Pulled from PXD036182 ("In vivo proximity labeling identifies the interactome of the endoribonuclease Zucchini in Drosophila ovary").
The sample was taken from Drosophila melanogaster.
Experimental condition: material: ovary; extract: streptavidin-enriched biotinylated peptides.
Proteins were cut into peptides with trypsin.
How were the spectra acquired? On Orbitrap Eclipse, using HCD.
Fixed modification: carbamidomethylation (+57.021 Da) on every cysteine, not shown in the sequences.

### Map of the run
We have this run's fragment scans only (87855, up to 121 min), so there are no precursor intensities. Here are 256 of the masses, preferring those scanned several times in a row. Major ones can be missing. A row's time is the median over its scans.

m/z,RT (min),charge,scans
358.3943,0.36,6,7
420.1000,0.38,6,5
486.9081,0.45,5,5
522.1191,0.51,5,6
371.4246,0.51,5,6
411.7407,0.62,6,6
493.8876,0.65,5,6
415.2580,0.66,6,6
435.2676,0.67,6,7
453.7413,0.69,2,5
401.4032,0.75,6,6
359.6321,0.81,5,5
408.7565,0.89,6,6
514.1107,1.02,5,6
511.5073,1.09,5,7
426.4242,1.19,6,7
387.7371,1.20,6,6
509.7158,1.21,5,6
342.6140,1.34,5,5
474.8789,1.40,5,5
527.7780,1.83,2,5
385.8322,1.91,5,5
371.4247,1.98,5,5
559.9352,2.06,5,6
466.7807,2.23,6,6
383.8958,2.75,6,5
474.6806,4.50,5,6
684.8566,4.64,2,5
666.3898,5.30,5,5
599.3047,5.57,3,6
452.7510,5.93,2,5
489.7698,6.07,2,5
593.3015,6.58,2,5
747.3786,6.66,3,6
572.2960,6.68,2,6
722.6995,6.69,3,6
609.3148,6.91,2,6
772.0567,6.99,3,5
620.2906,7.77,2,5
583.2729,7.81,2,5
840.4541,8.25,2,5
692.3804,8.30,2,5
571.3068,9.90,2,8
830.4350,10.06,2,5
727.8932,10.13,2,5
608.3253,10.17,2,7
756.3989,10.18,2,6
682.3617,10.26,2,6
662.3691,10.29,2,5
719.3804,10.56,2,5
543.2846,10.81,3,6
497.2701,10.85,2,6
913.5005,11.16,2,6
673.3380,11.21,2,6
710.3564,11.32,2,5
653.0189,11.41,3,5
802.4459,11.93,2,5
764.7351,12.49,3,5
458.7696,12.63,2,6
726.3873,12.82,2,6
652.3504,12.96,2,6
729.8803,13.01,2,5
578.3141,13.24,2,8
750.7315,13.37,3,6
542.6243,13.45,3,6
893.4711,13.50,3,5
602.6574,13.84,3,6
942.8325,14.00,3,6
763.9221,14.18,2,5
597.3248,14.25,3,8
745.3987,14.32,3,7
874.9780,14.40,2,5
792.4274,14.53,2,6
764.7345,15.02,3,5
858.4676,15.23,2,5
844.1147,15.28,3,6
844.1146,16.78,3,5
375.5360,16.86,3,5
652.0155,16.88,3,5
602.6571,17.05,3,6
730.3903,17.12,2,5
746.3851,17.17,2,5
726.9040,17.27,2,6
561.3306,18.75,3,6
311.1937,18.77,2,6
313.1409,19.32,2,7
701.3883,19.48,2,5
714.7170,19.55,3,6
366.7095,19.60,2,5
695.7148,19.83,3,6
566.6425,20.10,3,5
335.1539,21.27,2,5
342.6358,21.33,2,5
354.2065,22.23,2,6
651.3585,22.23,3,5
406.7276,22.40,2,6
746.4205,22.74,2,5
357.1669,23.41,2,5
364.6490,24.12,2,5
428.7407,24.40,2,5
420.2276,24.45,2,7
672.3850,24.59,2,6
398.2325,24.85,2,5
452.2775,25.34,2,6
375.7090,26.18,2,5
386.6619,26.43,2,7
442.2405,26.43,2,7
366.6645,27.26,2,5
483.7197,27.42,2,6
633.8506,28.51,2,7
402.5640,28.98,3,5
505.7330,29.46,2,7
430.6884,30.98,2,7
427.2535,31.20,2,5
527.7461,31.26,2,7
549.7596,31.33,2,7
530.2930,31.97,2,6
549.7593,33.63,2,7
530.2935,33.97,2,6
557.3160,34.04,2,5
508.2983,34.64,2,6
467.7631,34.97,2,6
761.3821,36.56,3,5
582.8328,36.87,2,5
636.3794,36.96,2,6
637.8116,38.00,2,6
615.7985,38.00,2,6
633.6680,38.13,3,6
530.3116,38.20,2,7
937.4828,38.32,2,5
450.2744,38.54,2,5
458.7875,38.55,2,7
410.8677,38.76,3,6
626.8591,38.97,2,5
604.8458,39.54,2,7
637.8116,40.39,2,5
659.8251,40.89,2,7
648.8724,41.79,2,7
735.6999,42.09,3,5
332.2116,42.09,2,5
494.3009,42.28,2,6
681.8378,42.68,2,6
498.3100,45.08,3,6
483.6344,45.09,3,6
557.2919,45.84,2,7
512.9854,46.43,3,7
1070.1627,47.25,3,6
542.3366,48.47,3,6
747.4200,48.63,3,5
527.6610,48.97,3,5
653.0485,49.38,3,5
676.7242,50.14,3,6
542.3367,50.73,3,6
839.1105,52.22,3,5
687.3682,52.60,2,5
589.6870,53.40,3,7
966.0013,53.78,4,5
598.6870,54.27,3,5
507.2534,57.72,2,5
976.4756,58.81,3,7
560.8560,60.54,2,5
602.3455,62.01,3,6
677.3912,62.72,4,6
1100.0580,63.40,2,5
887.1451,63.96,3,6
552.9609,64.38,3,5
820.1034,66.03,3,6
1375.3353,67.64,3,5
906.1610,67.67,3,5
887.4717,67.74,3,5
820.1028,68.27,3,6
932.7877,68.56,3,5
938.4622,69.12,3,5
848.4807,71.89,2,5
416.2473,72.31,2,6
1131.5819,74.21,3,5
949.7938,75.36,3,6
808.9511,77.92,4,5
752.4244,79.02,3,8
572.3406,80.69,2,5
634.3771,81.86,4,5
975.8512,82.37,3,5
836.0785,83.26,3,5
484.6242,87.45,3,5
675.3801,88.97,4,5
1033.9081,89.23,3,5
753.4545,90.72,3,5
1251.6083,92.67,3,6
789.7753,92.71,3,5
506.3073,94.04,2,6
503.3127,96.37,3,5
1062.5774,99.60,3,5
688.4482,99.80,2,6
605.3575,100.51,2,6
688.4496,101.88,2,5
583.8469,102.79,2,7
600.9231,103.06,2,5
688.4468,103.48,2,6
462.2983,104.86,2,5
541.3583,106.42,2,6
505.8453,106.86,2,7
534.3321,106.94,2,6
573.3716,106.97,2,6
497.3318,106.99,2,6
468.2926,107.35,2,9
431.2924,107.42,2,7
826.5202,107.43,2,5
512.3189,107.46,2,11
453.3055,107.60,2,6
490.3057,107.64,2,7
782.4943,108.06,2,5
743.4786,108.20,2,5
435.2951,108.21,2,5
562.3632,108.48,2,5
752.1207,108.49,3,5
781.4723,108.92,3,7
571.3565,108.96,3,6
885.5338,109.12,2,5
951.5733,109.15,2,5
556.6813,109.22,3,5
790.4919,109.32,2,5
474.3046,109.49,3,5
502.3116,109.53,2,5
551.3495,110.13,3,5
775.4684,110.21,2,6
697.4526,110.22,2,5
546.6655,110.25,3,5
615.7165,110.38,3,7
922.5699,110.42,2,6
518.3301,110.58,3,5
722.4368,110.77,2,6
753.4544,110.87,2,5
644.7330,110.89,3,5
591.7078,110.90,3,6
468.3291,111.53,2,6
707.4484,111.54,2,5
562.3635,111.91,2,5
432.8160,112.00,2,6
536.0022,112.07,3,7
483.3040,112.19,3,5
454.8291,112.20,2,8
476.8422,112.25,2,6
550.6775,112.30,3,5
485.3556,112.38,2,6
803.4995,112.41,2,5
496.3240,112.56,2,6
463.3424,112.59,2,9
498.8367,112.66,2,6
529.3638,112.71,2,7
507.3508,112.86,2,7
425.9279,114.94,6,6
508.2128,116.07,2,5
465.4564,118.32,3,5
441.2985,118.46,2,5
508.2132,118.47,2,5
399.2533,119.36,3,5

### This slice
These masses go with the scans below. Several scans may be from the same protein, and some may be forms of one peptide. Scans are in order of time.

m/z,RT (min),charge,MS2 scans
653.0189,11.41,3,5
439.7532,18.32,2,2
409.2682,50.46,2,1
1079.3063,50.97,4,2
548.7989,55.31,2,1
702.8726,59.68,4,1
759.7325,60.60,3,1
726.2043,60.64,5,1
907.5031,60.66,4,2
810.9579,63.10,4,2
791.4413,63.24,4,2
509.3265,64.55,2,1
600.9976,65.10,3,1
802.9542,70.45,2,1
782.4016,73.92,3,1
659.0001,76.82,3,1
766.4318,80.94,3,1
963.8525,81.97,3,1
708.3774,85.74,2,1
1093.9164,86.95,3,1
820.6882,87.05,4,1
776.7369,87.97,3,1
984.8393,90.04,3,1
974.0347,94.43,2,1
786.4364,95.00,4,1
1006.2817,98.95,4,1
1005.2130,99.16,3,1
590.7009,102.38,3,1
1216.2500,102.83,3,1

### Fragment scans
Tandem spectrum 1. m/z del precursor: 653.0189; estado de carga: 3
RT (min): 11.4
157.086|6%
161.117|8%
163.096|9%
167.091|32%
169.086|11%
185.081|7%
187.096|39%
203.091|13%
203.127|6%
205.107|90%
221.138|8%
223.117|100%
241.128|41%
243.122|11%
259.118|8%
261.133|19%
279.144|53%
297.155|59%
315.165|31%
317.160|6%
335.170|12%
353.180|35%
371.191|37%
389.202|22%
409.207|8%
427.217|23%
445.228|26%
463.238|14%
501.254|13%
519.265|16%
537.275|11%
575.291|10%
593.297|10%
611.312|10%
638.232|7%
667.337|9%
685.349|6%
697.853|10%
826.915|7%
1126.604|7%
Ions assigned: no ion series assigned
Peptide call: no confident match

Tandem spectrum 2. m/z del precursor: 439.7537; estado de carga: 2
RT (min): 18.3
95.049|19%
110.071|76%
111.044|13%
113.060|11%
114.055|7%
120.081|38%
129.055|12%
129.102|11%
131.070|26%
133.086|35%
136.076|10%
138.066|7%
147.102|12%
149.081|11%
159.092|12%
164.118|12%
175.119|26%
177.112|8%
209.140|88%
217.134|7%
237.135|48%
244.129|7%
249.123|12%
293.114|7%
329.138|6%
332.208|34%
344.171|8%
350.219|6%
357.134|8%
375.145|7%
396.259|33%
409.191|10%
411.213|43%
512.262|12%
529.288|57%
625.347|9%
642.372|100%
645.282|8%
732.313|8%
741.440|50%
Ions assigned: 642.37 -> y5; 209.14 -> a2; 110.07 -> immonium H; 529.29 -> y4; 741.44 -> y6; 237.14 -> b2; 332.21 -> b3-H2O; 175.12 -> y1; 512.26 -> y4-NH3; 159.09 -> immonium W; 625.35 -> y5-NH3; 344.17 -> y2-NH3; 350.22 -> b3
Peptide call: HVLPAWR
P(correct): 0.95
Source protein: ER membrane protein complex subunit 1 (EMC1, Q9VHY6)

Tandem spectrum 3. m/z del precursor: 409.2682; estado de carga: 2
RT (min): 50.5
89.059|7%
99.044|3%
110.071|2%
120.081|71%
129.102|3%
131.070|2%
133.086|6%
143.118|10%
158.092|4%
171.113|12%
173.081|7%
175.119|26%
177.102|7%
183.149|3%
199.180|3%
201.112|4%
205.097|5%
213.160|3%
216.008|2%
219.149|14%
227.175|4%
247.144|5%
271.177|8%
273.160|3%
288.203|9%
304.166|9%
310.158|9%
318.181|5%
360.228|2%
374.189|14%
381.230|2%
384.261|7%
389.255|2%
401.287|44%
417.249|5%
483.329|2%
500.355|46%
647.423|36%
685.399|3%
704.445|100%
Ions assigned: 704.45 -> y6; 120.08 -> immonium F; 500.36 -> y4; 401.29 -> y3; 647.42 -> y5; 175.12 -> y1; 219.15 -> FV-CO internal; 171.11 -> b2; 143.12 -> a2; 304.17 -> GFV internal; 288.20 -> y2; 271.18 -> y2-NH3; 177.10 -> GF-CO internal; 384.26 -> y3-NH3; 318.18 -> b3; 417.25 -> b4; 247.14 -> FV internal; 205.10 -> GF internal; 227.18 -> LL internal; 158.09 -> y1-NH3; 199.18 -> LL-CO internal; 213.16 -> VL internal; 483.33 -> y4-NH3; 360.23 -> FVL internal; 389.26 -> a4
Peptide call: LGFVLLR
P(correct): 0.99
Source protein: Small nuclear ribonucleoprotein-associated protein B (SmB, Q05856)

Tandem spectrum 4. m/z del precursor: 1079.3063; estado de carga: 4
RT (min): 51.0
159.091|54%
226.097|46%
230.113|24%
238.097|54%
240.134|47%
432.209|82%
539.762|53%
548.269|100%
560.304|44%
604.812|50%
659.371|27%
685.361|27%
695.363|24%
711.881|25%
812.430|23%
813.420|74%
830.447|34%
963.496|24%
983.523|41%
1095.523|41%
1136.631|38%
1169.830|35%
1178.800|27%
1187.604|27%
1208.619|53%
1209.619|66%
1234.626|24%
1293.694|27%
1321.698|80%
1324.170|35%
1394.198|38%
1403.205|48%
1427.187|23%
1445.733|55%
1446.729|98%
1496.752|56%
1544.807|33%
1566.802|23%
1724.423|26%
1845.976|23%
Ions assigned: no ion series assigned
Peptide call: not identified

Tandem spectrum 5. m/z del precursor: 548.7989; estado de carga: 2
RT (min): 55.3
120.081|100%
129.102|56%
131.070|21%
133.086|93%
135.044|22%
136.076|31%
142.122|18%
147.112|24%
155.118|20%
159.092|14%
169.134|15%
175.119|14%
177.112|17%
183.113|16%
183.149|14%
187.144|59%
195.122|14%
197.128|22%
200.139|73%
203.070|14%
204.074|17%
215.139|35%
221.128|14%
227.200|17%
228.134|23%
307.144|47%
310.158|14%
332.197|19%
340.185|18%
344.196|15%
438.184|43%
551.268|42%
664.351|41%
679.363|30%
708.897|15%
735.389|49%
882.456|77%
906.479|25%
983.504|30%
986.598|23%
Ions assigned: 120.08 -> immonium F; 882.46 -> y7; 187.14 -> a2; 129.10 -> y1-H2O; 735.39 -> y6; 307.14 -> y2; 438.18 -> y3; 551.27 -> y4; 664.35 -> y5; 215.14 -> b2; 983.50 -> y8; 147.11 -> y1; 197.13 -> b2-H2O; 332.20 -> FAL internal; 344.20 -> b3-H2O
Peptide call: LTFALLMCK
P(correct): 0.99
Source protein: Dynein heavy chain, cytoplasmic (Dhc64C, P37276)

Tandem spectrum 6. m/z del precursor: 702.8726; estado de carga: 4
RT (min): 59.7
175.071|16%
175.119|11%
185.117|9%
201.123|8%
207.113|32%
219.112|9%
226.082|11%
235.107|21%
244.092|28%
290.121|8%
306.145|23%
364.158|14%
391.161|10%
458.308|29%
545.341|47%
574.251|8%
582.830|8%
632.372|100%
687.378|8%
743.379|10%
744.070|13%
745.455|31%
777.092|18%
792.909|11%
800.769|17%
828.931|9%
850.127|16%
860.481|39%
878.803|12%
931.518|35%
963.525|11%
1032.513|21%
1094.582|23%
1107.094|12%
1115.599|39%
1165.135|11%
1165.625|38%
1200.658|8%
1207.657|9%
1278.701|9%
Ions assigned: 632.37 -> y6; 545.34 -> y5; 860.48 -> y8; 1115.60 -> y20++; 1165.63 -> y11; 931.52 -> y9; 207.11 -> SF-CO internal; 745.46 -> y7; 458.31 -> y4; 244.09 -> b3-H2O; 1094.58 -> y10; 306.15 -> SFA internal; 1032.51 -> b19++; 235.11 -> SF internal; 777.09 -> y21+++; 800.77 -> y22+++; 175.07 -> b2; 744.07 -> y20+++; 1107.09 -> y20-NH3++; 175.12 -> y1; 1165.14 -> y21++; 391.16 -> b4-H2O; 1278.70 -> y12; 219.11 -> FA internal; 201.12 -> LS internal; 1200.66 -> y22++
Peptide call: SSSFAVGSFNYRKVLAYADLSSGILR
P(correct): 0.99
Source protein: ER membrane protein complex subunit 1 (EMC1, Q9VHY6)

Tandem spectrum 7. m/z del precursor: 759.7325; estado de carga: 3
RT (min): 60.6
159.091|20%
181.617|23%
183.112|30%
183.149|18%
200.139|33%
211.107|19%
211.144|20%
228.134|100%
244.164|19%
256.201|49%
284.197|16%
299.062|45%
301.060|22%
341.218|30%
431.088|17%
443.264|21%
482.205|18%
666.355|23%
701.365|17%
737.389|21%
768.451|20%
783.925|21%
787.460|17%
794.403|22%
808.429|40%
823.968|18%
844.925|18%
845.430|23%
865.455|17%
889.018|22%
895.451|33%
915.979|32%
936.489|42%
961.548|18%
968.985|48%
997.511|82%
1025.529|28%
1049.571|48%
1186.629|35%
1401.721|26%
Ions assigned: 228.13 -> b2; 1049.57 -> y9; 968.99 -> y16++; 936.49 -> y8; 808.43 -> y7; 1186.63 -> y10; 895.45 -> y15++; 200.14 -> a2; 341.22 -> b3; 1025.53 -> y17++; 1401.72 -> y12; 845.43 -> y14++ iso1; 666.36 -> y5; 794.40 -> y13++; 737.39 -> y6; 159.09 -> immonium W; 211.11 -> b2-NH3; 844.93 -> y14++; 701.37 -> y12++
Peptide call: LNLFTTWSQHLQAASIQYR
P(correct): 0.99
Source protein: Dynein heavy chain, cytoplasmic (Dhc64C, P37276)

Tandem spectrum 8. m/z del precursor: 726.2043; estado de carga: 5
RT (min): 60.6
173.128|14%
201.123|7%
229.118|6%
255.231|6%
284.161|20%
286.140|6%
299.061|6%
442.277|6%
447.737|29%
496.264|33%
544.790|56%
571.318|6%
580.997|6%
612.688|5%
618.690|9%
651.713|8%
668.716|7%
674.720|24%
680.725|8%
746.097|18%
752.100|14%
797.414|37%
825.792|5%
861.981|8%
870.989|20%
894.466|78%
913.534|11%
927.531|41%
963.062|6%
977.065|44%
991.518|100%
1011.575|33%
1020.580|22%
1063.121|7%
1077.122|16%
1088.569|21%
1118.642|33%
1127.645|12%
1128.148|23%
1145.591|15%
Ions assigned: 991.52 -> y9; 894.47 -> y8; 544.79 -> y10++; 977.07 -> b17++; 927.53 -> b16++; 797.41 -> y7; 1118.64 -> b20-H2O++; 1011.58 -> b18-H2O++; 496.26 -> y9++; 447.74 -> y8++; 1128.15 -> b20++ iso1; 1020.58 -> b18++; 1088.57 -> y10; 870.99 -> b15++; 1077.12 -> b19++; 1145.59 -> y11; 752.10 -> b20+++; 173.13 -> SL-CO internal; 1127.65 -> b20++; 618.69 -> b16+++; 680.73 -> b18+++; 651.71 -> b17+++; 861.98 -> b15-H2O++; 201.12 -> SL internal; 581.00 -> b15+++; 442.28 -> y4; 571.32 -> y5; 229.12 -> VE internal; 286.14 -> VEG internal
Peptide call: EEKRVLGFVLLRGENIVSLTVEGPPPPEEGLPR
P(correct): 0.90
Source protein: Small nuclear ribonucleoprotein-associated protein B (SmB, Q05856)

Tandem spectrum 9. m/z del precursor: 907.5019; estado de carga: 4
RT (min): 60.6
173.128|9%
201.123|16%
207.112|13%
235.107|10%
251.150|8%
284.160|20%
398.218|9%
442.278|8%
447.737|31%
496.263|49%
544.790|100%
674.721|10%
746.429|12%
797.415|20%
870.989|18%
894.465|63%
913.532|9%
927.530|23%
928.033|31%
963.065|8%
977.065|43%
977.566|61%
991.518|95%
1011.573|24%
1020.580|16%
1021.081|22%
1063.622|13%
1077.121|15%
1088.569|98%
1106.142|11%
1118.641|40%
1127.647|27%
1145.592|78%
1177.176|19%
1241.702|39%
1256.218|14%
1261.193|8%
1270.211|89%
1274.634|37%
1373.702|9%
The same neutral mass as scan 8, in a different charge state and at about the same time. Recurring here: that scan's y7, y8, y8++, y9, y9++, y10, y10++ and y11.
Ions assigned: 544.79 -> y10++; 1088.57 -> y10; 991.52 -> y9; 1270.21 -> b23++; 1145.59 -> y11; 894.47 -> y8; 977.57 -> b17++ iso1; 496.26 -> y9++; 977.07 -> b17++; 1118.64 -> b20-H2O++; 1241.70 -> b22++; 1274.63 -> y12; 447.74 -> y8++; 928.03 -> b16++ iso1; 1127.65 -> b20++; 1011.57 -> b18-H2O++; 927.53 -> b16++; 1021.08 -> b18++ iso1; 797.42 -> y7; 1177.18 -> b21++; 870.99 -> b15++; 201.12 -> SL internal; 1020.58 -> b18++; 1077.12 -> b19++; 173.13 -> SL-CO internal; 398.22 -> b7-NH3++; 1373.70 -> y13; 442.28 -> y4
Peptide call: EEKRVLGFVLLRGENIVSLTVEGPPPPEEGLPR
P(correct): 0.90
Source protein: Small nuclear ribonucleoprotein-associated protein B (SmB, Q05856)

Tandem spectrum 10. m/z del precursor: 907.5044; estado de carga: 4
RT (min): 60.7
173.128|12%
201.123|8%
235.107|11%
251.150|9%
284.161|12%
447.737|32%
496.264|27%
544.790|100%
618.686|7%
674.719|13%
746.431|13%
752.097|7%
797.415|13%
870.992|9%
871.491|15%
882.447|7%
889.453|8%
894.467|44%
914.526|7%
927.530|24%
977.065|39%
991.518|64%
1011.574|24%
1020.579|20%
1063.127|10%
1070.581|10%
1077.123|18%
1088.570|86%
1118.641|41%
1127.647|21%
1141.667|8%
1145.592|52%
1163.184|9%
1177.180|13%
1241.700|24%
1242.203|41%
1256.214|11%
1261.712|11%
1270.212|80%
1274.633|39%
The same neutral mass as scan 8, at another charge and at about the same time. Shared peaks include scan 8's y7, y8, y8++, y9, y9++, y10, y10++ and y11.
Ions assigned: 544.79 -> y10++; 1088.57 -> y10; 1270.21 -> b23++; 991.52 -> y9; 1145.59 -> y11; 894.47 -> y8; 1118.64 -> b20-H2O++; 1242.20 -> b22++ iso1; 977.07 -> b17++; 1274.63 -> y12; 447.74 -> y8++; 496.26 -> y9++; 1241.70 -> b22++; 927.53 -> b16++; 1011.57 -> b18-H2O++; 1127.65 -> b20++; 1020.58 -> b18++; 1077.12 -> b19++; 871.49 -> b15++ iso1; 797.42 -> y7; 1177.18 -> b21++; 173.13 -> SL-CO internal; 870.99 -> b15++; 201.12 -> SL internal; 618.69 -> b16+++; 752.10 -> b20+++
Peptide call: EEKRVLGFVLLRGENIVSLTVEGPPPPEEGLPR
P(correct): 0.90
Source protein: Small nuclear ribonucleoprotein-associated protein B (SmB, Q05856)

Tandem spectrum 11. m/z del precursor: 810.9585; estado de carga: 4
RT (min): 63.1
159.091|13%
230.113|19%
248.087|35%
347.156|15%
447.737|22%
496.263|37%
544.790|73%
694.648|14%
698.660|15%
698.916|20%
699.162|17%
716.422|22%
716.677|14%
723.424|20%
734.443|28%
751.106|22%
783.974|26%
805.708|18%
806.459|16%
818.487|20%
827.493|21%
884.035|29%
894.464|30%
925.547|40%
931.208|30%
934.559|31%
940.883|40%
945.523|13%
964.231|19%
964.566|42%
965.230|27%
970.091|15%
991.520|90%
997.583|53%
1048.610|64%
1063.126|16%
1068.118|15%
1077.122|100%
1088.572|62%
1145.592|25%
Compared with scan 9, this peptide measures about 386.17 Da lighter. Recurring here: scan 9's y8, y8++, y9, y9++, y10, y10++ and y11. Shifted by that mass, divided by the ion's charge: that scan's b16++ to 734.44 (b13++ here), b17++ to 783.97 (b14++ here), b18++ to 827.49 (b15++ here), b19++ to 884.04 (b16++ here), b20++ to 934.56 (b17++ here).
Ions assigned: 1077.12 -> b20++; 991.52 -> y9; 544.79 -> y10++; 1048.61 -> b19++; 1088.57 -> y10; 925.55 -> b17-H2O++; 496.26 -> y9++; 934.56 -> b17++; 894.46 -> y8; 884.04 -> b16++; 734.44 -> b13++; 783.97 -> b14++; 1145.59 -> y11; 447.74 -> y8++; 827.49 -> b15++; 818.49 -> b15-H2O++; 806.46 -> p-H2O++++; 1068.12 -> b20-H2O++
Peptide call: RVLGFVLLRGENIVSLTVEGPPPPEEGLPR
P(correct): 0.90
Source protein: Small nuclear ribonucleoprotein-associated protein B (SmB, Q05856)

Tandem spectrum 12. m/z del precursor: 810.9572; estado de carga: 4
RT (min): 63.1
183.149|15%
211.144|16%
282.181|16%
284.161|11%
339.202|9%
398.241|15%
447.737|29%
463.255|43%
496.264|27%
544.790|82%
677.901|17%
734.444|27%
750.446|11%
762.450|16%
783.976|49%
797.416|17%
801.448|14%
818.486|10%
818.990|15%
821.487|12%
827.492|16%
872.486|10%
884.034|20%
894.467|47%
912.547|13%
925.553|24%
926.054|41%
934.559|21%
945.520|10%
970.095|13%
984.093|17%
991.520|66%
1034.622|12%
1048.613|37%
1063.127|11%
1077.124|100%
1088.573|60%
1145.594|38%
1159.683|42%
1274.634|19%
Same precursor as scan 11 and at about the same time. Recurring here: scan 11's b20++, y8, y8++, y9, y9++, y10, y10++ and y11.
Ions assigned: 1077.12 -> b20++; 544.79 -> y10++; 991.52 -> y9; 1088.57 -> y10; 783.98 -> b14++; 894.47 -> y8; 926.05 -> b17-NH3++; 1145.59 -> y11; 1048.61 -> b19++; 447.74 -> y8++; 496.26 -> y9++; 734.44 -> b13++; 925.55 -> b17-H2O++; 934.56 -> b17++; 884.03 -> b16++; 1274.63 -> y12; 984.09 -> b18++; 677.90 -> b12++; 797.42 -> y7; 827.49 -> b15++; 211.14 -> LP internal; 818.99 -> b15-H2O++ iso1; 183.15 -> LP-CO internal; 818.49 -> b15-H2O++
Peptide call: RVLGFVLLRGENIVSLTVEGPPPPEEGLPR
P(correct): 0.90
Source protein: Small nuclear ribonucleoprotein-associated protein B (SmB, Q05856)

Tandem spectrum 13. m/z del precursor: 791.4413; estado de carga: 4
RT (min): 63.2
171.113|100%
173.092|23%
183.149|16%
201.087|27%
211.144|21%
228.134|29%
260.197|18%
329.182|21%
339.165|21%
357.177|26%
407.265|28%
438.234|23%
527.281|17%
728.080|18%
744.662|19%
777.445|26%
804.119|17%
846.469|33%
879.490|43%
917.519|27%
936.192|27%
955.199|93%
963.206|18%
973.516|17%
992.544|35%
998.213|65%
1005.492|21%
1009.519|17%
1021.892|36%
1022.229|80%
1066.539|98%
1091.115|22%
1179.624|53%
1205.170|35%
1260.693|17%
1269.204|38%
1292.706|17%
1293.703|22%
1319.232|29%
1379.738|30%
Ions assigned: 171.11 -> b2; 1066.54 -> y9; 955.20 -> y25+++; 1022.23 -> y27+++ iso1; 998.21 -> y26+++; 1179.62 -> y10; 879.49 -> y22+++; 1269.20 -> y21++; 1021.89 -> y27+++; 1205.17 -> y20++; 846.47 -> y21+++; 1379.74 -> y12; 228.13 -> VQ internal; 407.27 -> y3; 201.09 -> AE internal; 936.19 -> y24+++; 357.18 -> b4; 173.09 -> AE-CO internal; 1293.70 -> y11 iso1; 1091.12 -> y18++; 329.18 -> a4; 339.17 -> b4-H2O; 260.20 -> y2; 1009.52 -> y8; 1292.71 -> y11; 527.28 -> b6; 1260.69 -> y21-NH3++
Peptide call: VAEGGLVQLDYRIKQLSLLGETEKDFLK
P(correct): 0.99
Source protein: ER membrane protein complex subunit 1 (EMC1, Q9VHY6)

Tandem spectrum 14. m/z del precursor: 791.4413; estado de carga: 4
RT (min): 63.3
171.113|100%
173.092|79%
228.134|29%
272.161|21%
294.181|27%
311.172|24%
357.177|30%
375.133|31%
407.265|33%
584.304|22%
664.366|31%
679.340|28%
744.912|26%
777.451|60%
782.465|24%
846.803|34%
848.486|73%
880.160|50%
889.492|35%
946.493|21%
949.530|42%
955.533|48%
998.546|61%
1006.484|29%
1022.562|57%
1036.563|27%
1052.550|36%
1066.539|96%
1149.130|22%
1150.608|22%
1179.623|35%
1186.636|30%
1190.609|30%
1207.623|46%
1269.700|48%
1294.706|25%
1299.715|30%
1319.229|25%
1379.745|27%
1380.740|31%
Same precursor as scan 13 and at about the same time. Recurring here: that scan's b2, b4, y3, y9, y10 and y12.
Ions assigned: 171.11 -> b2; 1066.54 -> y9; 1179.62 -> y10; 407.27 -> y3; 1380.74 -> y12 iso1; 357.18 -> b4; 228.13 -> GGL internal; 1379.75 -> y12; 272.16 -> a3
Peptide call: VAEGGLVQLDYRIKQLSLLGETEKDFLK
P(correct): 0.60
Source protein: ER membrane protein complex subunit 1 (EMC1, Q9VHY6), if the peptide is right
Probable co-eluting peptide: TAVCDIPPRGLKMSATFIGNSTAIQELFK, charge 4, m/z 792.17; its peaks: 173.09 -> b2; 294.18 -> y2; 664.37 -> y5; 777.45 -> y6; 848.49 -> y7; 949.53 -> y8; 1036.56 -> y9; 1150.61 -> y10; 1207.62 -> y11

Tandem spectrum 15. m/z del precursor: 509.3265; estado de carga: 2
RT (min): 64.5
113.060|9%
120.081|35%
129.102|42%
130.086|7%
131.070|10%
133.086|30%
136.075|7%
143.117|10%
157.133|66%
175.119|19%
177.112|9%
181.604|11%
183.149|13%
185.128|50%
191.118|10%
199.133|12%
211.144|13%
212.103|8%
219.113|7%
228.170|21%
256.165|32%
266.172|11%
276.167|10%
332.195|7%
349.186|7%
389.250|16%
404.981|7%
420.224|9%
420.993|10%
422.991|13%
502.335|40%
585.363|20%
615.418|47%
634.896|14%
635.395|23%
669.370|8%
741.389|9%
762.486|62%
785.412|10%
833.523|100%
Ions assigned: 833.52 -> y7; 157.13 -> a2; 762.49 -> y6; 185.13 -> b2; 615.42 -> y5; 502.34 -> y4; 120.08 -> immonium F; 256.17 -> b3; 228.17 -> a3; 175.12 -> y1; 389.25 -> y3; 276.17 -> y2; 191.12 -> AF-CO internal; 332.20 -> LAF internal; 219.11 -> AF internal
Peptide call: ALAFLLLTR
P(correct): 0.99
Source protein: BcDNA.GH07066 (mino, Q9Y137)

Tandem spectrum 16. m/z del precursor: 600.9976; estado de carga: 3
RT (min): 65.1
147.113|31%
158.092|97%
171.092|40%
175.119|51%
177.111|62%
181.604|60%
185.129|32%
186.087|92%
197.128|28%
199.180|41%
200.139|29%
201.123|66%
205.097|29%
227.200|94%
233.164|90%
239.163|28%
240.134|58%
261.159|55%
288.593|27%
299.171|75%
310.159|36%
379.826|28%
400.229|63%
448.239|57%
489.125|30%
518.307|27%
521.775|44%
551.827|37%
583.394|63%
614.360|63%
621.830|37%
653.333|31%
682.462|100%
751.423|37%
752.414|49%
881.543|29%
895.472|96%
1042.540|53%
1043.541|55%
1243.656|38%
Ions assigned: 158.09 -> a2; 895.47 -> y8; 186.09 -> b2; 299.17 -> b3; 614.36 -> y5; 400.23 -> y3; 448.24 -> y8++; 1043.54 -> y9 iso1; 1042.54 -> y9; 175.12 -> y1; 521.78 -> y9++; 751.42 -> y6; 621.83 -> y11++
Peptide call: NAIFLSLFGSHLTPQR
P(correct): 0.99
Source protein: Integrator complex subunit 15 (IntS15, Q9VPF9)

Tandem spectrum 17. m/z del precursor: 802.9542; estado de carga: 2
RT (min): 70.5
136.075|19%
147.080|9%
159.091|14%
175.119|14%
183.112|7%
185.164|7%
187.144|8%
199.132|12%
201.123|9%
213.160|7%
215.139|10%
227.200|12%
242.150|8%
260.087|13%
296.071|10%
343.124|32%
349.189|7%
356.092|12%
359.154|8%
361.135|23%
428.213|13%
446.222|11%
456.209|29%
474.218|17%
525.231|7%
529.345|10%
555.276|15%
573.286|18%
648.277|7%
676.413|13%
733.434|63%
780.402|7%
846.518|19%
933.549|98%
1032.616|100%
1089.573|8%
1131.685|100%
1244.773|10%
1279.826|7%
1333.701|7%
Ions assigned: 1131.69 -> y10; 1032.62 -> y9; 933.55 -> y8; 733.43 -> y6; 343.12 -> b4-H2O; 456.21 -> b5-H2O; 361.14 -> b4; 846.52 -> y7; 573.29 -> b6; 474.22 -> b5; 555.28 -> b6-H2O; 175.12 -> y1; 260.09 -> b3; 676.41 -> y5; 446.22 -> a5; 1244.77 -> y11; 215.14 -> TI internal; 529.35 -> y4; 201.12 -> SL internal; 187.14 -> TI-CO internal; 242.15 -> LQ internal; 185.16 -> IV-CO internal; 183.11 -> SL-H2O internal; 213.16 -> IV internal
Peptide call: SGDTIVVSLGFLQIR
P(correct): 0.99
Source protein: Adipose-secreted signaling protein (Dmel\CG6983, Q9VSK4)

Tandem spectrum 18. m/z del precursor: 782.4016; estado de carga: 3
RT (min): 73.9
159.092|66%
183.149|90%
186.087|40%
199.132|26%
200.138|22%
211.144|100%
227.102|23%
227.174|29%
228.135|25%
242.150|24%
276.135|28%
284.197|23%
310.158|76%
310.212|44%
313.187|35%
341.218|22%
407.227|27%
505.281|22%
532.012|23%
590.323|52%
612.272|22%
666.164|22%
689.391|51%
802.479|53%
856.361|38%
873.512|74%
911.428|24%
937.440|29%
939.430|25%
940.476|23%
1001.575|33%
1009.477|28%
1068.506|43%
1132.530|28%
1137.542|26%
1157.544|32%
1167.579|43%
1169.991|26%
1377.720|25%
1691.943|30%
Ions assigned: 873.51 -> y8; 159.09 -> immonium W; 802.48 -> y7; 590.32 -> y5; 689.39 -> y6; 1068.51 -> b8-H2O; 313.19 -> QAI internal; 1001.58 -> y9; 1157.54 -> b9; 276.14 -> b2; 939.43 -> b7; 284.20 -> AIV internal
Peptide call: FQIM(ox)QQFFAWQAIVTSQVR selected as M+1
P(correct): 0.90
Source protein: Dynein heavy chain, cytoplasmic (Dhc64C, P37276)

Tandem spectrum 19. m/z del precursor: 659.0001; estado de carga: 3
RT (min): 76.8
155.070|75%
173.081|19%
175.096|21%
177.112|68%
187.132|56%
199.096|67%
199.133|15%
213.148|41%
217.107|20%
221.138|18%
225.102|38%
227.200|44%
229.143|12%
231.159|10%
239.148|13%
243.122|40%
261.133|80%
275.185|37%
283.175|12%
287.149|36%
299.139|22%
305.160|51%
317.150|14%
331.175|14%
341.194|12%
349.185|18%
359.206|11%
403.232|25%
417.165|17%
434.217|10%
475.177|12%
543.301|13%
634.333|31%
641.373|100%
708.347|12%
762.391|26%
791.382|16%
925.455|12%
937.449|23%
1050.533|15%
Ions assigned: 634.33 -> y5; 762.39 -> y6; 937.45 -> b9; 791.38 -> b8-H2O; 1050.53 -> b10; 708.35 -> b7; 925.46 -> y7; 434.22 -> y3
Peptide call: (pyro)-QAGFHALTQLYQSLVCR
P(correct): 0.90
Source protein: ALG-2 interacting protein X (ALiX, Q9VB05)

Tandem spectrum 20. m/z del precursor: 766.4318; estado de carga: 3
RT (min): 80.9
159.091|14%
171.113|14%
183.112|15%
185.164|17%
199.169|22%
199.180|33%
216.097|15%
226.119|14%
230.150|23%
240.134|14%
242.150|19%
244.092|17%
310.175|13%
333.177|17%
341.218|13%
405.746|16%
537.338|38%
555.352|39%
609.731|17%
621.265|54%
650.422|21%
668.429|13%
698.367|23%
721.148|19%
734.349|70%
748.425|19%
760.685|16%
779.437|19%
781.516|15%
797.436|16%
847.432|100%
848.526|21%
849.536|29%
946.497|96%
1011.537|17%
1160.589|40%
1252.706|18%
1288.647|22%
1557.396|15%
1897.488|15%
Ions assigned: 847.43 -> y7; 946.50 -> y8; 734.35 -> y6; 621.27 -> y5; 1160.59 -> y10; 555.35 -> b5; 537.34 -> b5-H2O; 199.18 -> a2; 1288.65 -> y11; 650.42 -> b6-H2O; 242.15 -> LQ internal; 1252.71 -> b11; 333.18 -> y3; 244.09 -> QD internal; 781.52 -> b7; 216.10 -> QD-CO internal; 668.43 -> b6
Peptide call: LLQTVILDLQDVVLICQGEK
P(correct): 0.99
Source protein: Dynein heavy chain, cytoplasmic (Dhc64C, P37276)

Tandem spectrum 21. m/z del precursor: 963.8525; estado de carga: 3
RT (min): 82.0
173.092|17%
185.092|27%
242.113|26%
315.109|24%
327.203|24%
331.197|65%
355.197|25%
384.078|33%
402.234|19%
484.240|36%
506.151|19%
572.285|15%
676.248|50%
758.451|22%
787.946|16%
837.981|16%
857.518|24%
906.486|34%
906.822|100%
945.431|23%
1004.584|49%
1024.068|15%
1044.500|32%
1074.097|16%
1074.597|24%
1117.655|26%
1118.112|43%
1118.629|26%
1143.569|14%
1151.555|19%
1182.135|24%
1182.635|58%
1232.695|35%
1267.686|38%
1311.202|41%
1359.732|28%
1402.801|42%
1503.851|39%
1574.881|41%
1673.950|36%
Ions assigned: 906.82 -> y26+++ iso1; 331.20 -> y3; 1182.64 -> y22++ iso1; 1004.58 -> y9; 1402.80 -> y13; 1574.88 -> y15; 1503.85 -> y14; 484.24 -> PSGLE internal; 1673.95 -> y16; 1232.70 -> y11; 906.49 -> y26+++; 242.11 -> PSG internal; 355.20 -> PSGL internal; 1182.14 -> y22++; 1074.60 -> y20++ iso1; 857.52 -> y8; 758.45 -> y7; 402.23 -> y4; 173.09 -> b2; 787.95 -> y15++; 1074.10 -> y20++
Peptide call: TAPSGLESTCLVVATGLDLFVTRVAPSK
P(correct): 0.99
Source protein: ER membrane protein complex subunit 1 (EMC1, Q9VHY6)

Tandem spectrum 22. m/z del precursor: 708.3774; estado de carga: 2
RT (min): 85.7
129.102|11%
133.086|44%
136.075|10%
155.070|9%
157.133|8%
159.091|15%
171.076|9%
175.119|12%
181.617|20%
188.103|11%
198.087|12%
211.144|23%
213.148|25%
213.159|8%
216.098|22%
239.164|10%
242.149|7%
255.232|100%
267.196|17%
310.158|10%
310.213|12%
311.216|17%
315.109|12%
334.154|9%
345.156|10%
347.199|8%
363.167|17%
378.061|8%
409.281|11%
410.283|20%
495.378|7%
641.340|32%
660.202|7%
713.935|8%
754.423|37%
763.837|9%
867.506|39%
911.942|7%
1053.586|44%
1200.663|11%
Ions assigned: 1053.59 -> y8; 867.51 -> y7; 754.42 -> y6; 641.34 -> y5; 216.10 -> b2; 363.17 -> b3; 159.09 -> immonium W; 198.09 -> b2-H2O; 175.12 -> y1; 188.10 -> a2; 1200.66 -> y9; 345.16 -> b3-H2O; 136.08 -> immonium Y
Peptide call: NTFWILGYFVR
P(correct): 0.99
Source protein: Ubiquitin conjugation factor E4 A (Ube4A, Q9U4F8)

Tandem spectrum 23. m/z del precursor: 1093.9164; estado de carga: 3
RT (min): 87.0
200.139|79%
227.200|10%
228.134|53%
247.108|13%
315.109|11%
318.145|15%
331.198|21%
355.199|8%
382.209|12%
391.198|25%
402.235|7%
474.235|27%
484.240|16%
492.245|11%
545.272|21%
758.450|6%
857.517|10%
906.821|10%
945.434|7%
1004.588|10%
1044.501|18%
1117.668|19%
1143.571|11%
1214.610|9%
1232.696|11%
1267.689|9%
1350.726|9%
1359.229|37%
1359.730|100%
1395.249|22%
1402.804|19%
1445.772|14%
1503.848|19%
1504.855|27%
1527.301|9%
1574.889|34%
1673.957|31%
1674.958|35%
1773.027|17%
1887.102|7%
Relative to scan 21, the neutral mass is about 390.19 Da heavier. The peaks in common include scan 21's y7, y8, y9, y11, y13, y14, y15 and y16.
Ions assigned: 1359.73 -> y26++ iso1; 200.14 -> a2; 228.13 -> b2; 1359.23 -> y26++; 1674.96 -> y16 iso1; 1574.89 -> y15; 1673.96 -> y16; 474.24 -> b4-H2O; 1504.86 -> y14 iso1; 391.20 -> b3; 331.20 -> y3; 545.27 -> b5-H2O; 1117.67 -> y10; 1503.85 -> y14; 1402.80 -> y13; 1773.03 -> y17; 484.24 -> PSGLE internal; 1232.70 -> y11; 492.25 -> b4; 857.52 -> y8; 1004.59 -> y9; 1350.73 -> y26-NH3++; 355.20 -> PSGL internal; 402.24 -> y4; 758.45 -> y7
Peptide call: NIYTAPSGLESTCLVVATGLDLFVTRVAPSK
P(correct): 0.99
Source protein: ER membrane protein complex subunit 1 (EMC1, Q9VHY6)

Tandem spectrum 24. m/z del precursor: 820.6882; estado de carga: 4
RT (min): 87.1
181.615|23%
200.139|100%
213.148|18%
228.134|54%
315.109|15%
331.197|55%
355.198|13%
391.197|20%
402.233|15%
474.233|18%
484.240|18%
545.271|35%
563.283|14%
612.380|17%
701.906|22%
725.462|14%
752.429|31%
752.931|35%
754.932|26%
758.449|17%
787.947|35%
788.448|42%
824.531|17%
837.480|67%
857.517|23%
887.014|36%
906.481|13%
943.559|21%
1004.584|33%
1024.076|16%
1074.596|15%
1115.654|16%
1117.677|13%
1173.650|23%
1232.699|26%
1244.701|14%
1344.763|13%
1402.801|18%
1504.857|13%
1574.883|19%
The same neutral mass as scan 23, in a different charge state and at about the same time. Shared peaks include that scan's y4, y7, y8, y9, y10, y11, y13 and y15.
Ions assigned: 200.14 -> a2; 837.48 -> y16++; 331.20 -> y3; 228.13 -> b2; 788.45 -> y15++ iso1; 887.01 -> y17++; 787.95 -> y15++; 752.93 -> y14++ iso1; 545.27 -> b5-H2O; 1004.58 -> y9; 752.43 -> y14++; 1232.70 -> y11; 857.52 -> y8; 701.91 -> y13++; 943.56 -> y18++; 391.20 -> b3; 1574.88 -> y15; 474.23 -> b4-H2O; 484.24 -> PSGLE internal; 1402.80 -> y13; 758.45 -> y7; 402.23 -> y4; 563.28 -> b5; 355.20 -> PSGL internal; 1117.68 -> y10; 906.48 -> y26+++
Peptide call: NIYTAPSGLESTCLVVATGLDLFVTRVAPSK
P(correct): 0.99
Source protein: ER membrane protein complex subunit 1 (EMC1, Q9VHY6)

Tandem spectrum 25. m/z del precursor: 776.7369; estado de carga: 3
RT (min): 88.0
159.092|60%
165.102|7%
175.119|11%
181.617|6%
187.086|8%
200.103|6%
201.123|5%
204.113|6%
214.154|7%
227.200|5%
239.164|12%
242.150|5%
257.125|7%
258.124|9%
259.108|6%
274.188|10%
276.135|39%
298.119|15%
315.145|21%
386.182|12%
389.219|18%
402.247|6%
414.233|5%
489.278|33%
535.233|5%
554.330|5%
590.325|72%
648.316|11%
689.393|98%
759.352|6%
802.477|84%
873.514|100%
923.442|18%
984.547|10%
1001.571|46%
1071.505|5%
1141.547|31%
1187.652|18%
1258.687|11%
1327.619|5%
Ions assigned: 873.51 -> y8; 689.39 -> y6; 802.48 -> y7; 590.33 -> y5; 159.09 -> immonium W; 1001.57 -> y9; 276.14 -> b2; 489.28 -> y4; 1141.55 -> b9; 315.15 -> WQ internal; 923.44 -> b7; 389.22 -> b3; 1187.65 -> y10; 386.18 -> AWQ internal; 648.32 -> b5; 1258.69 -> y11; 175.12 -> y1; 274.19 -> y2; 984.55 -> y9-NH3; 258.12 -> b2-H2O; 257.13 -> QQ internal; 214.15 -> QI-CO internal; 259.11 -> b2-NH3; 402.25 -> y3; 759.35 -> b6-NH3; 200.10 -> QA internal; 535.23 -> MQQF internal; 1327.62 -> b10; 201.12 -> VT internal; 242.15 -> QI internal
Peptide call: FQIMQQFFAWQAIVTSQVR
P(correct): 0.99
Source protein: Dynein heavy chain, cytoplasmic (Dhc64C, P37276)

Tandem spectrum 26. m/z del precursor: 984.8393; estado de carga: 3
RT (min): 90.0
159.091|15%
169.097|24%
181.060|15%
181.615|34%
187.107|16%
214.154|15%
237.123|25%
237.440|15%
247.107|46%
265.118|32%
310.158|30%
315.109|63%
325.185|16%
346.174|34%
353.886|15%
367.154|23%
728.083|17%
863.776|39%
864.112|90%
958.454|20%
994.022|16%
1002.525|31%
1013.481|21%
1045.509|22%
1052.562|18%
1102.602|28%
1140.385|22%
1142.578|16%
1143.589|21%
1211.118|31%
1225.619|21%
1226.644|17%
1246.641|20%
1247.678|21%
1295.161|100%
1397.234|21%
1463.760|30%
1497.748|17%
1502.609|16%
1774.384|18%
Ions assigned: 1295.16 -> y22++; 864.11 -> y22+++ iso1; 247.11 -> b2-H2O; 863.78 -> y22+++; 346.17 -> b3-H2O; 265.12 -> b2; 1002.53 -> y16++; 1211.12 -> y20++; 1463.76 -> y12; 1102.60 -> y18++; 237.12 -> a2; 1247.68 -> y10; 1246.64 -> y21++; 325.19 -> VPAG internal; 994.02 -> y16-NH3++; 159.09 -> immonium W
Peptide call: YTVPAGCTVIQWITDFSNRVQQLQK
P(correct): 0.90
Source protein: Dynein heavy chain, cytoplasmic (Dhc64C, P37276)

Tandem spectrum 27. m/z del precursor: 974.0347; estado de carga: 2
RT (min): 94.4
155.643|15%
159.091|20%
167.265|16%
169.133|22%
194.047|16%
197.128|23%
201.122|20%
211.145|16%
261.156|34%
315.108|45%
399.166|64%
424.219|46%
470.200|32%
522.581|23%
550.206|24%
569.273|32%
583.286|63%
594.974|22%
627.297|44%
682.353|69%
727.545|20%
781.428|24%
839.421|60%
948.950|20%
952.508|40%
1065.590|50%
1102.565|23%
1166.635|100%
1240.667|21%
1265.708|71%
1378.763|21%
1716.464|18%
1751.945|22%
Ions assigned: 1166.64 -> y11; 1265.71 -> y12; 682.35 -> b6; 399.17 -> PWD internal; 583.29 -> PWDAL internal; 839.42 -> y8; 1065.59 -> y10; 424.22 -> y4; 952.51 -> y9; 261.16 -> y3; 569.27 -> b5; 470.20 -> PWDA internal; 781.43 -> b7; 197.13 -> b2; 169.13 -> a2; 159.09 -> immonium W; 201.12 -> VT internal
Peptide call: VPWDALVTLLSQSIYGGK
P(correct): 0.99
Source protein: Dynein heavy chain, cytoplasmic (Dhc64C, P37276)

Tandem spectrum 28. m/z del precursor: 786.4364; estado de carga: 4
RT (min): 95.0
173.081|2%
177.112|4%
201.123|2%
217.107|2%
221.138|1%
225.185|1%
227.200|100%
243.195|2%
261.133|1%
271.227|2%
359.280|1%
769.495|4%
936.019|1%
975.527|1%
Ions assigned: 201.12 -> a2; 975.53 -> y8; 936.02 -> y16++
Peptide call: EVTSGSRLLQTVILDLQDVVLICQGEKK selected as M+1
P(correct): 0.60
Source protein: Dynein heavy chain, cytoplasmic (Dhc64C, P37276), if the peptide is right

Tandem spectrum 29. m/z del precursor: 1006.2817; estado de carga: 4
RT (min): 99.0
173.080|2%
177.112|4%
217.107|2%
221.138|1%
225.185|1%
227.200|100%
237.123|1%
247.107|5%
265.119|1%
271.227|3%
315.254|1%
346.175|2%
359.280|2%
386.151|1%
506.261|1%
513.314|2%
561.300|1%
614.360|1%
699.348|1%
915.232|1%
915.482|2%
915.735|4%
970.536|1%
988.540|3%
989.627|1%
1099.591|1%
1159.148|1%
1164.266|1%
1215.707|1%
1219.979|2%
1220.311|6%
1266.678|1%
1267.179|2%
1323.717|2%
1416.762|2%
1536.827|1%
Ions assigned: 1220.31 -> y33+++ iso1; 247.11 -> b2-H2O; 915.74 -> y33++++ iso2; 988.54 -> y10; 915.48 -> y33++++ iso1; 1219.98 -> y33+++; 1267.18 -> y23++ iso1; 346.18 -> b3-H2O; 561.30 -> y6; 1536.83 -> y27++; 915.23 -> y33++++; 970.54 -> y10-H2O; 1266.68 -> y23++; 265.12 -> b2; 237.12 -> a2; 1215.71 -> y12
Peptide call: YTVPAGCTVIQWITDFSNRVQQLQKVSQLVSQAGAK selected as M+1
P(correct): 0.50
Source protein: Dynein heavy chain, cytoplasmic (Dhc64C, P37276), if the peptide is right

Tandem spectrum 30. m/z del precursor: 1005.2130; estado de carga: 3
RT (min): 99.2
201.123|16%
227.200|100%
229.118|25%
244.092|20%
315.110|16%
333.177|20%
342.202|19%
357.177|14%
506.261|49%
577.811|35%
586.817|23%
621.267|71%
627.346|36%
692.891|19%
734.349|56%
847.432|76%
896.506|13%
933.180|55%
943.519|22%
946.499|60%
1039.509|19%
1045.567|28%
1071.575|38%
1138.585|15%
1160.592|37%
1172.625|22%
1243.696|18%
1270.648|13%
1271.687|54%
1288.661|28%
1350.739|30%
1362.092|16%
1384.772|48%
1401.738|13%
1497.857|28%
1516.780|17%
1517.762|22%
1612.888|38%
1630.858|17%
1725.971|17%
Relative to scan 20, the neutral mass is about 716.34 Da heavier. Shared peaks include scan 20's y3, y5, y6, y7, y8, y10 and y11. Moved by the same mass: scan 20's b5 to 1271.69 (b12 here), b6 to 1384.77 (b13 here), b7 to 1497.86 (b14 here).
Ions assigned: 847.43 -> y7; 621.27 -> y5; 946.50 -> y8; 734.35 -> y6; 1271.69 -> b12; 1384.77 -> b13; 1612.89 -> b15; 1071.58 -> b10; 1160.59 -> y10; 627.35 -> b12-H2O++; 577.81 -> b11-H2O++; 1497.86 -> b14; 1045.57 -> y9; 1288.66 -> y11; 229.12 -> b2; 586.82 -> b11++; 1172.63 -> b11; 943.52 -> b9; 244.09 -> QD internal; 333.18 -> y3; 692.89 -> b13++; 342.20 -> ILD internal; 1243.70 -> a12; 1725.97 -> b16; 201.12 -> a2; 357.18 -> DLQ internal; 1270.65 -> y11-H2O; 1401.74 -> y12
Peptide call: EVTSGSRLLQTVILDLQDVVLICQGEK
P(correct): 0.99
Source protein: Dynein heavy chain, cytoplasmic (Dhc64C, P37276)

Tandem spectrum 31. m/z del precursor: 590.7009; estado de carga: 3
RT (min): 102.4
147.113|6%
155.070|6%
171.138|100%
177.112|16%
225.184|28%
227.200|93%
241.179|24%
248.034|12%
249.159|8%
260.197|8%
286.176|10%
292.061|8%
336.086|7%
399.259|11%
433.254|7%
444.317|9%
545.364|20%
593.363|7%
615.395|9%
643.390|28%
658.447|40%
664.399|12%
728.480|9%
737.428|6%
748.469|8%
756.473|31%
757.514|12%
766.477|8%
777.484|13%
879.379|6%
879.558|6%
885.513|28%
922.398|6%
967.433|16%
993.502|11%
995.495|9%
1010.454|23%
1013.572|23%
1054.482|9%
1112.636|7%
Ions assigned: 658.45 -> y6; 756.47 -> b6; 885.51 -> b7; 643.39 -> b5; 1013.57 -> b8; 545.36 -> y5; 757.51 -> y7; 399.26 -> LTAL internal; 286.18 -> LTA internal; 615.40 -> a5; 444.32 -> y4; 728.48 -> a6; 249.16 -> a2; 260.20 -> y2; 1112.64 -> b9; 433.25 -> b3; 147.11 -> y1
Peptide call: YIRPILEQVLTALLK
P(correct): 0.99
Source protein: non-specific serine/threonine protein kinase (Hipk, A0A6M3Q6U2)

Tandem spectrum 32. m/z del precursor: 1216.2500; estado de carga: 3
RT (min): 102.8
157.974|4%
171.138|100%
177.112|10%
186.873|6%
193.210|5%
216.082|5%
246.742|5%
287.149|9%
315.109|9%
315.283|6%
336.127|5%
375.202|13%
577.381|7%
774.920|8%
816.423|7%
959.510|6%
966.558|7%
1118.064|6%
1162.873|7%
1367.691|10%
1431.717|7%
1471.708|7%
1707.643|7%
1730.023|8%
Ions assigned: no ion series assigned
Peptide call: none found

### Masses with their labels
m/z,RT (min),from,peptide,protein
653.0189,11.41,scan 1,no label,-
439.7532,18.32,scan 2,HVLPAWR,EMC1
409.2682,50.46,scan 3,LGFVLLR,SmB
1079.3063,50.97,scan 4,no label,-
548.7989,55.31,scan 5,LTFALLMCK,Dhc64C
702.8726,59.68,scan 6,SSSFAVGSFNYRKVLAYADLSSGILR,EMC1
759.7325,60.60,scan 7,LNLFTTWSQHLQAASIQYR,Dhc64C
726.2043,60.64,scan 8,EEKRVLGFVLLRGENIVSLTVEGPPPPEEGLPR,SmB
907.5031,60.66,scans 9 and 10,EEKRVLGFVLLRGENIVSLTVEGPPPPEEGLPR,SmB
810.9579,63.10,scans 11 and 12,RVLGFVLLRGENIVSLTVEGPPPPEEGLPR,SmB
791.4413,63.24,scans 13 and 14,VAEGGLVQLDYRIKQLSLLGETEKDFLK,EMC1
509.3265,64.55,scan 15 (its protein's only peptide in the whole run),ALAFLLLTR,mino (rests on one peptide)
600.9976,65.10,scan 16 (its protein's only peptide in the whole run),NAIFLSLFGSHLTPQR,IntS15 (rests on one peptide)
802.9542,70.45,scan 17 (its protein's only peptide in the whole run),SGDTIVVSLGFLQIR,Adipose-secreted signaling protein (Q9VSK4) (rests on one peptide)
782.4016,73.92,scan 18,FQIM(ox)QQFFAWQAIVTSQVR selected as M+1,Dhc64C
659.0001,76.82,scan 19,(pyro)-QAGFHALTQLYQSLVCR,ALiX
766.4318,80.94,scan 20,LLQTVILDLQDVVLICQGEK,Dhc64C
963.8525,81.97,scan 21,TAPSGLESTCLVVATGLDLFVTRVAPSK,EMC1
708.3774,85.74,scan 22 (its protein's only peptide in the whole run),NTFWILGYFVR,Ube4A (rests on one peptide)
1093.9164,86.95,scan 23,NIYTAPSGLESTCLVVATGLDLFVTRVAPSK,EMC1
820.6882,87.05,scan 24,NIYTAPSGLESTCLVVATGLDLFVTRVAPSK,EMC1
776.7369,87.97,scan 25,FQIMQQFFAWQAIVTSQVR,Dhc64C
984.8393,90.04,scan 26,YTVPAGCTVIQWITDFSNRVQQLQK,Dhc64C
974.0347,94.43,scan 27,VPWDALVTLLSQSIYGGK,Dhc64C
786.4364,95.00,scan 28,EVTSGSRLLQTVILDLQDVVLICQGEKK selected as M+1 (uncertain),"Dhc64C, if the peptide is right"
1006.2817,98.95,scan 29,YTVPAGCTVIQWITDFSNRVQQLQKVSQLVSQAGAK selected as M+1 (uncertain),"Dhc64C, if the peptide is right"
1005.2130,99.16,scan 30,EVTSGSRLLQTVILDLQDVVLICQGEK,Dhc64C
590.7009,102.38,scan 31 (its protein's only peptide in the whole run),YIRPILEQVLTALLK,Hipk (rests on one peptide)
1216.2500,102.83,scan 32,no label,-

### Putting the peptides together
- Scans 2, 6, 13, 21, 23 and 24: 5 peptides of ER membrane protein complex subunit 1 (EMC1, Q9VHY6). These scans cover residues 164-170, 273-298, 535-562 and 843-873 of its 915 residues. Scan 14 may belong here too.
- Scans 3, 8, 9, 10, 11 and 12: 3 peptides of Small nuclear ribonucleoprotein-associated protein B (SmB, Q05856). These scans cover residues 62-94 of its 199 residues.
- Scans 5, 7, 18, 20, 25, 26, 27 and 30: 7 peptides of Dynein heavy chain, cytoplasmic (Dhc64C, P37276). These scans cover residues 974-992, 3512-3530, 3867-3875, 4222-4239, 4406-4432 and 4457-4481 of its 4639 residues. Scans 28 and 29 may belong here too.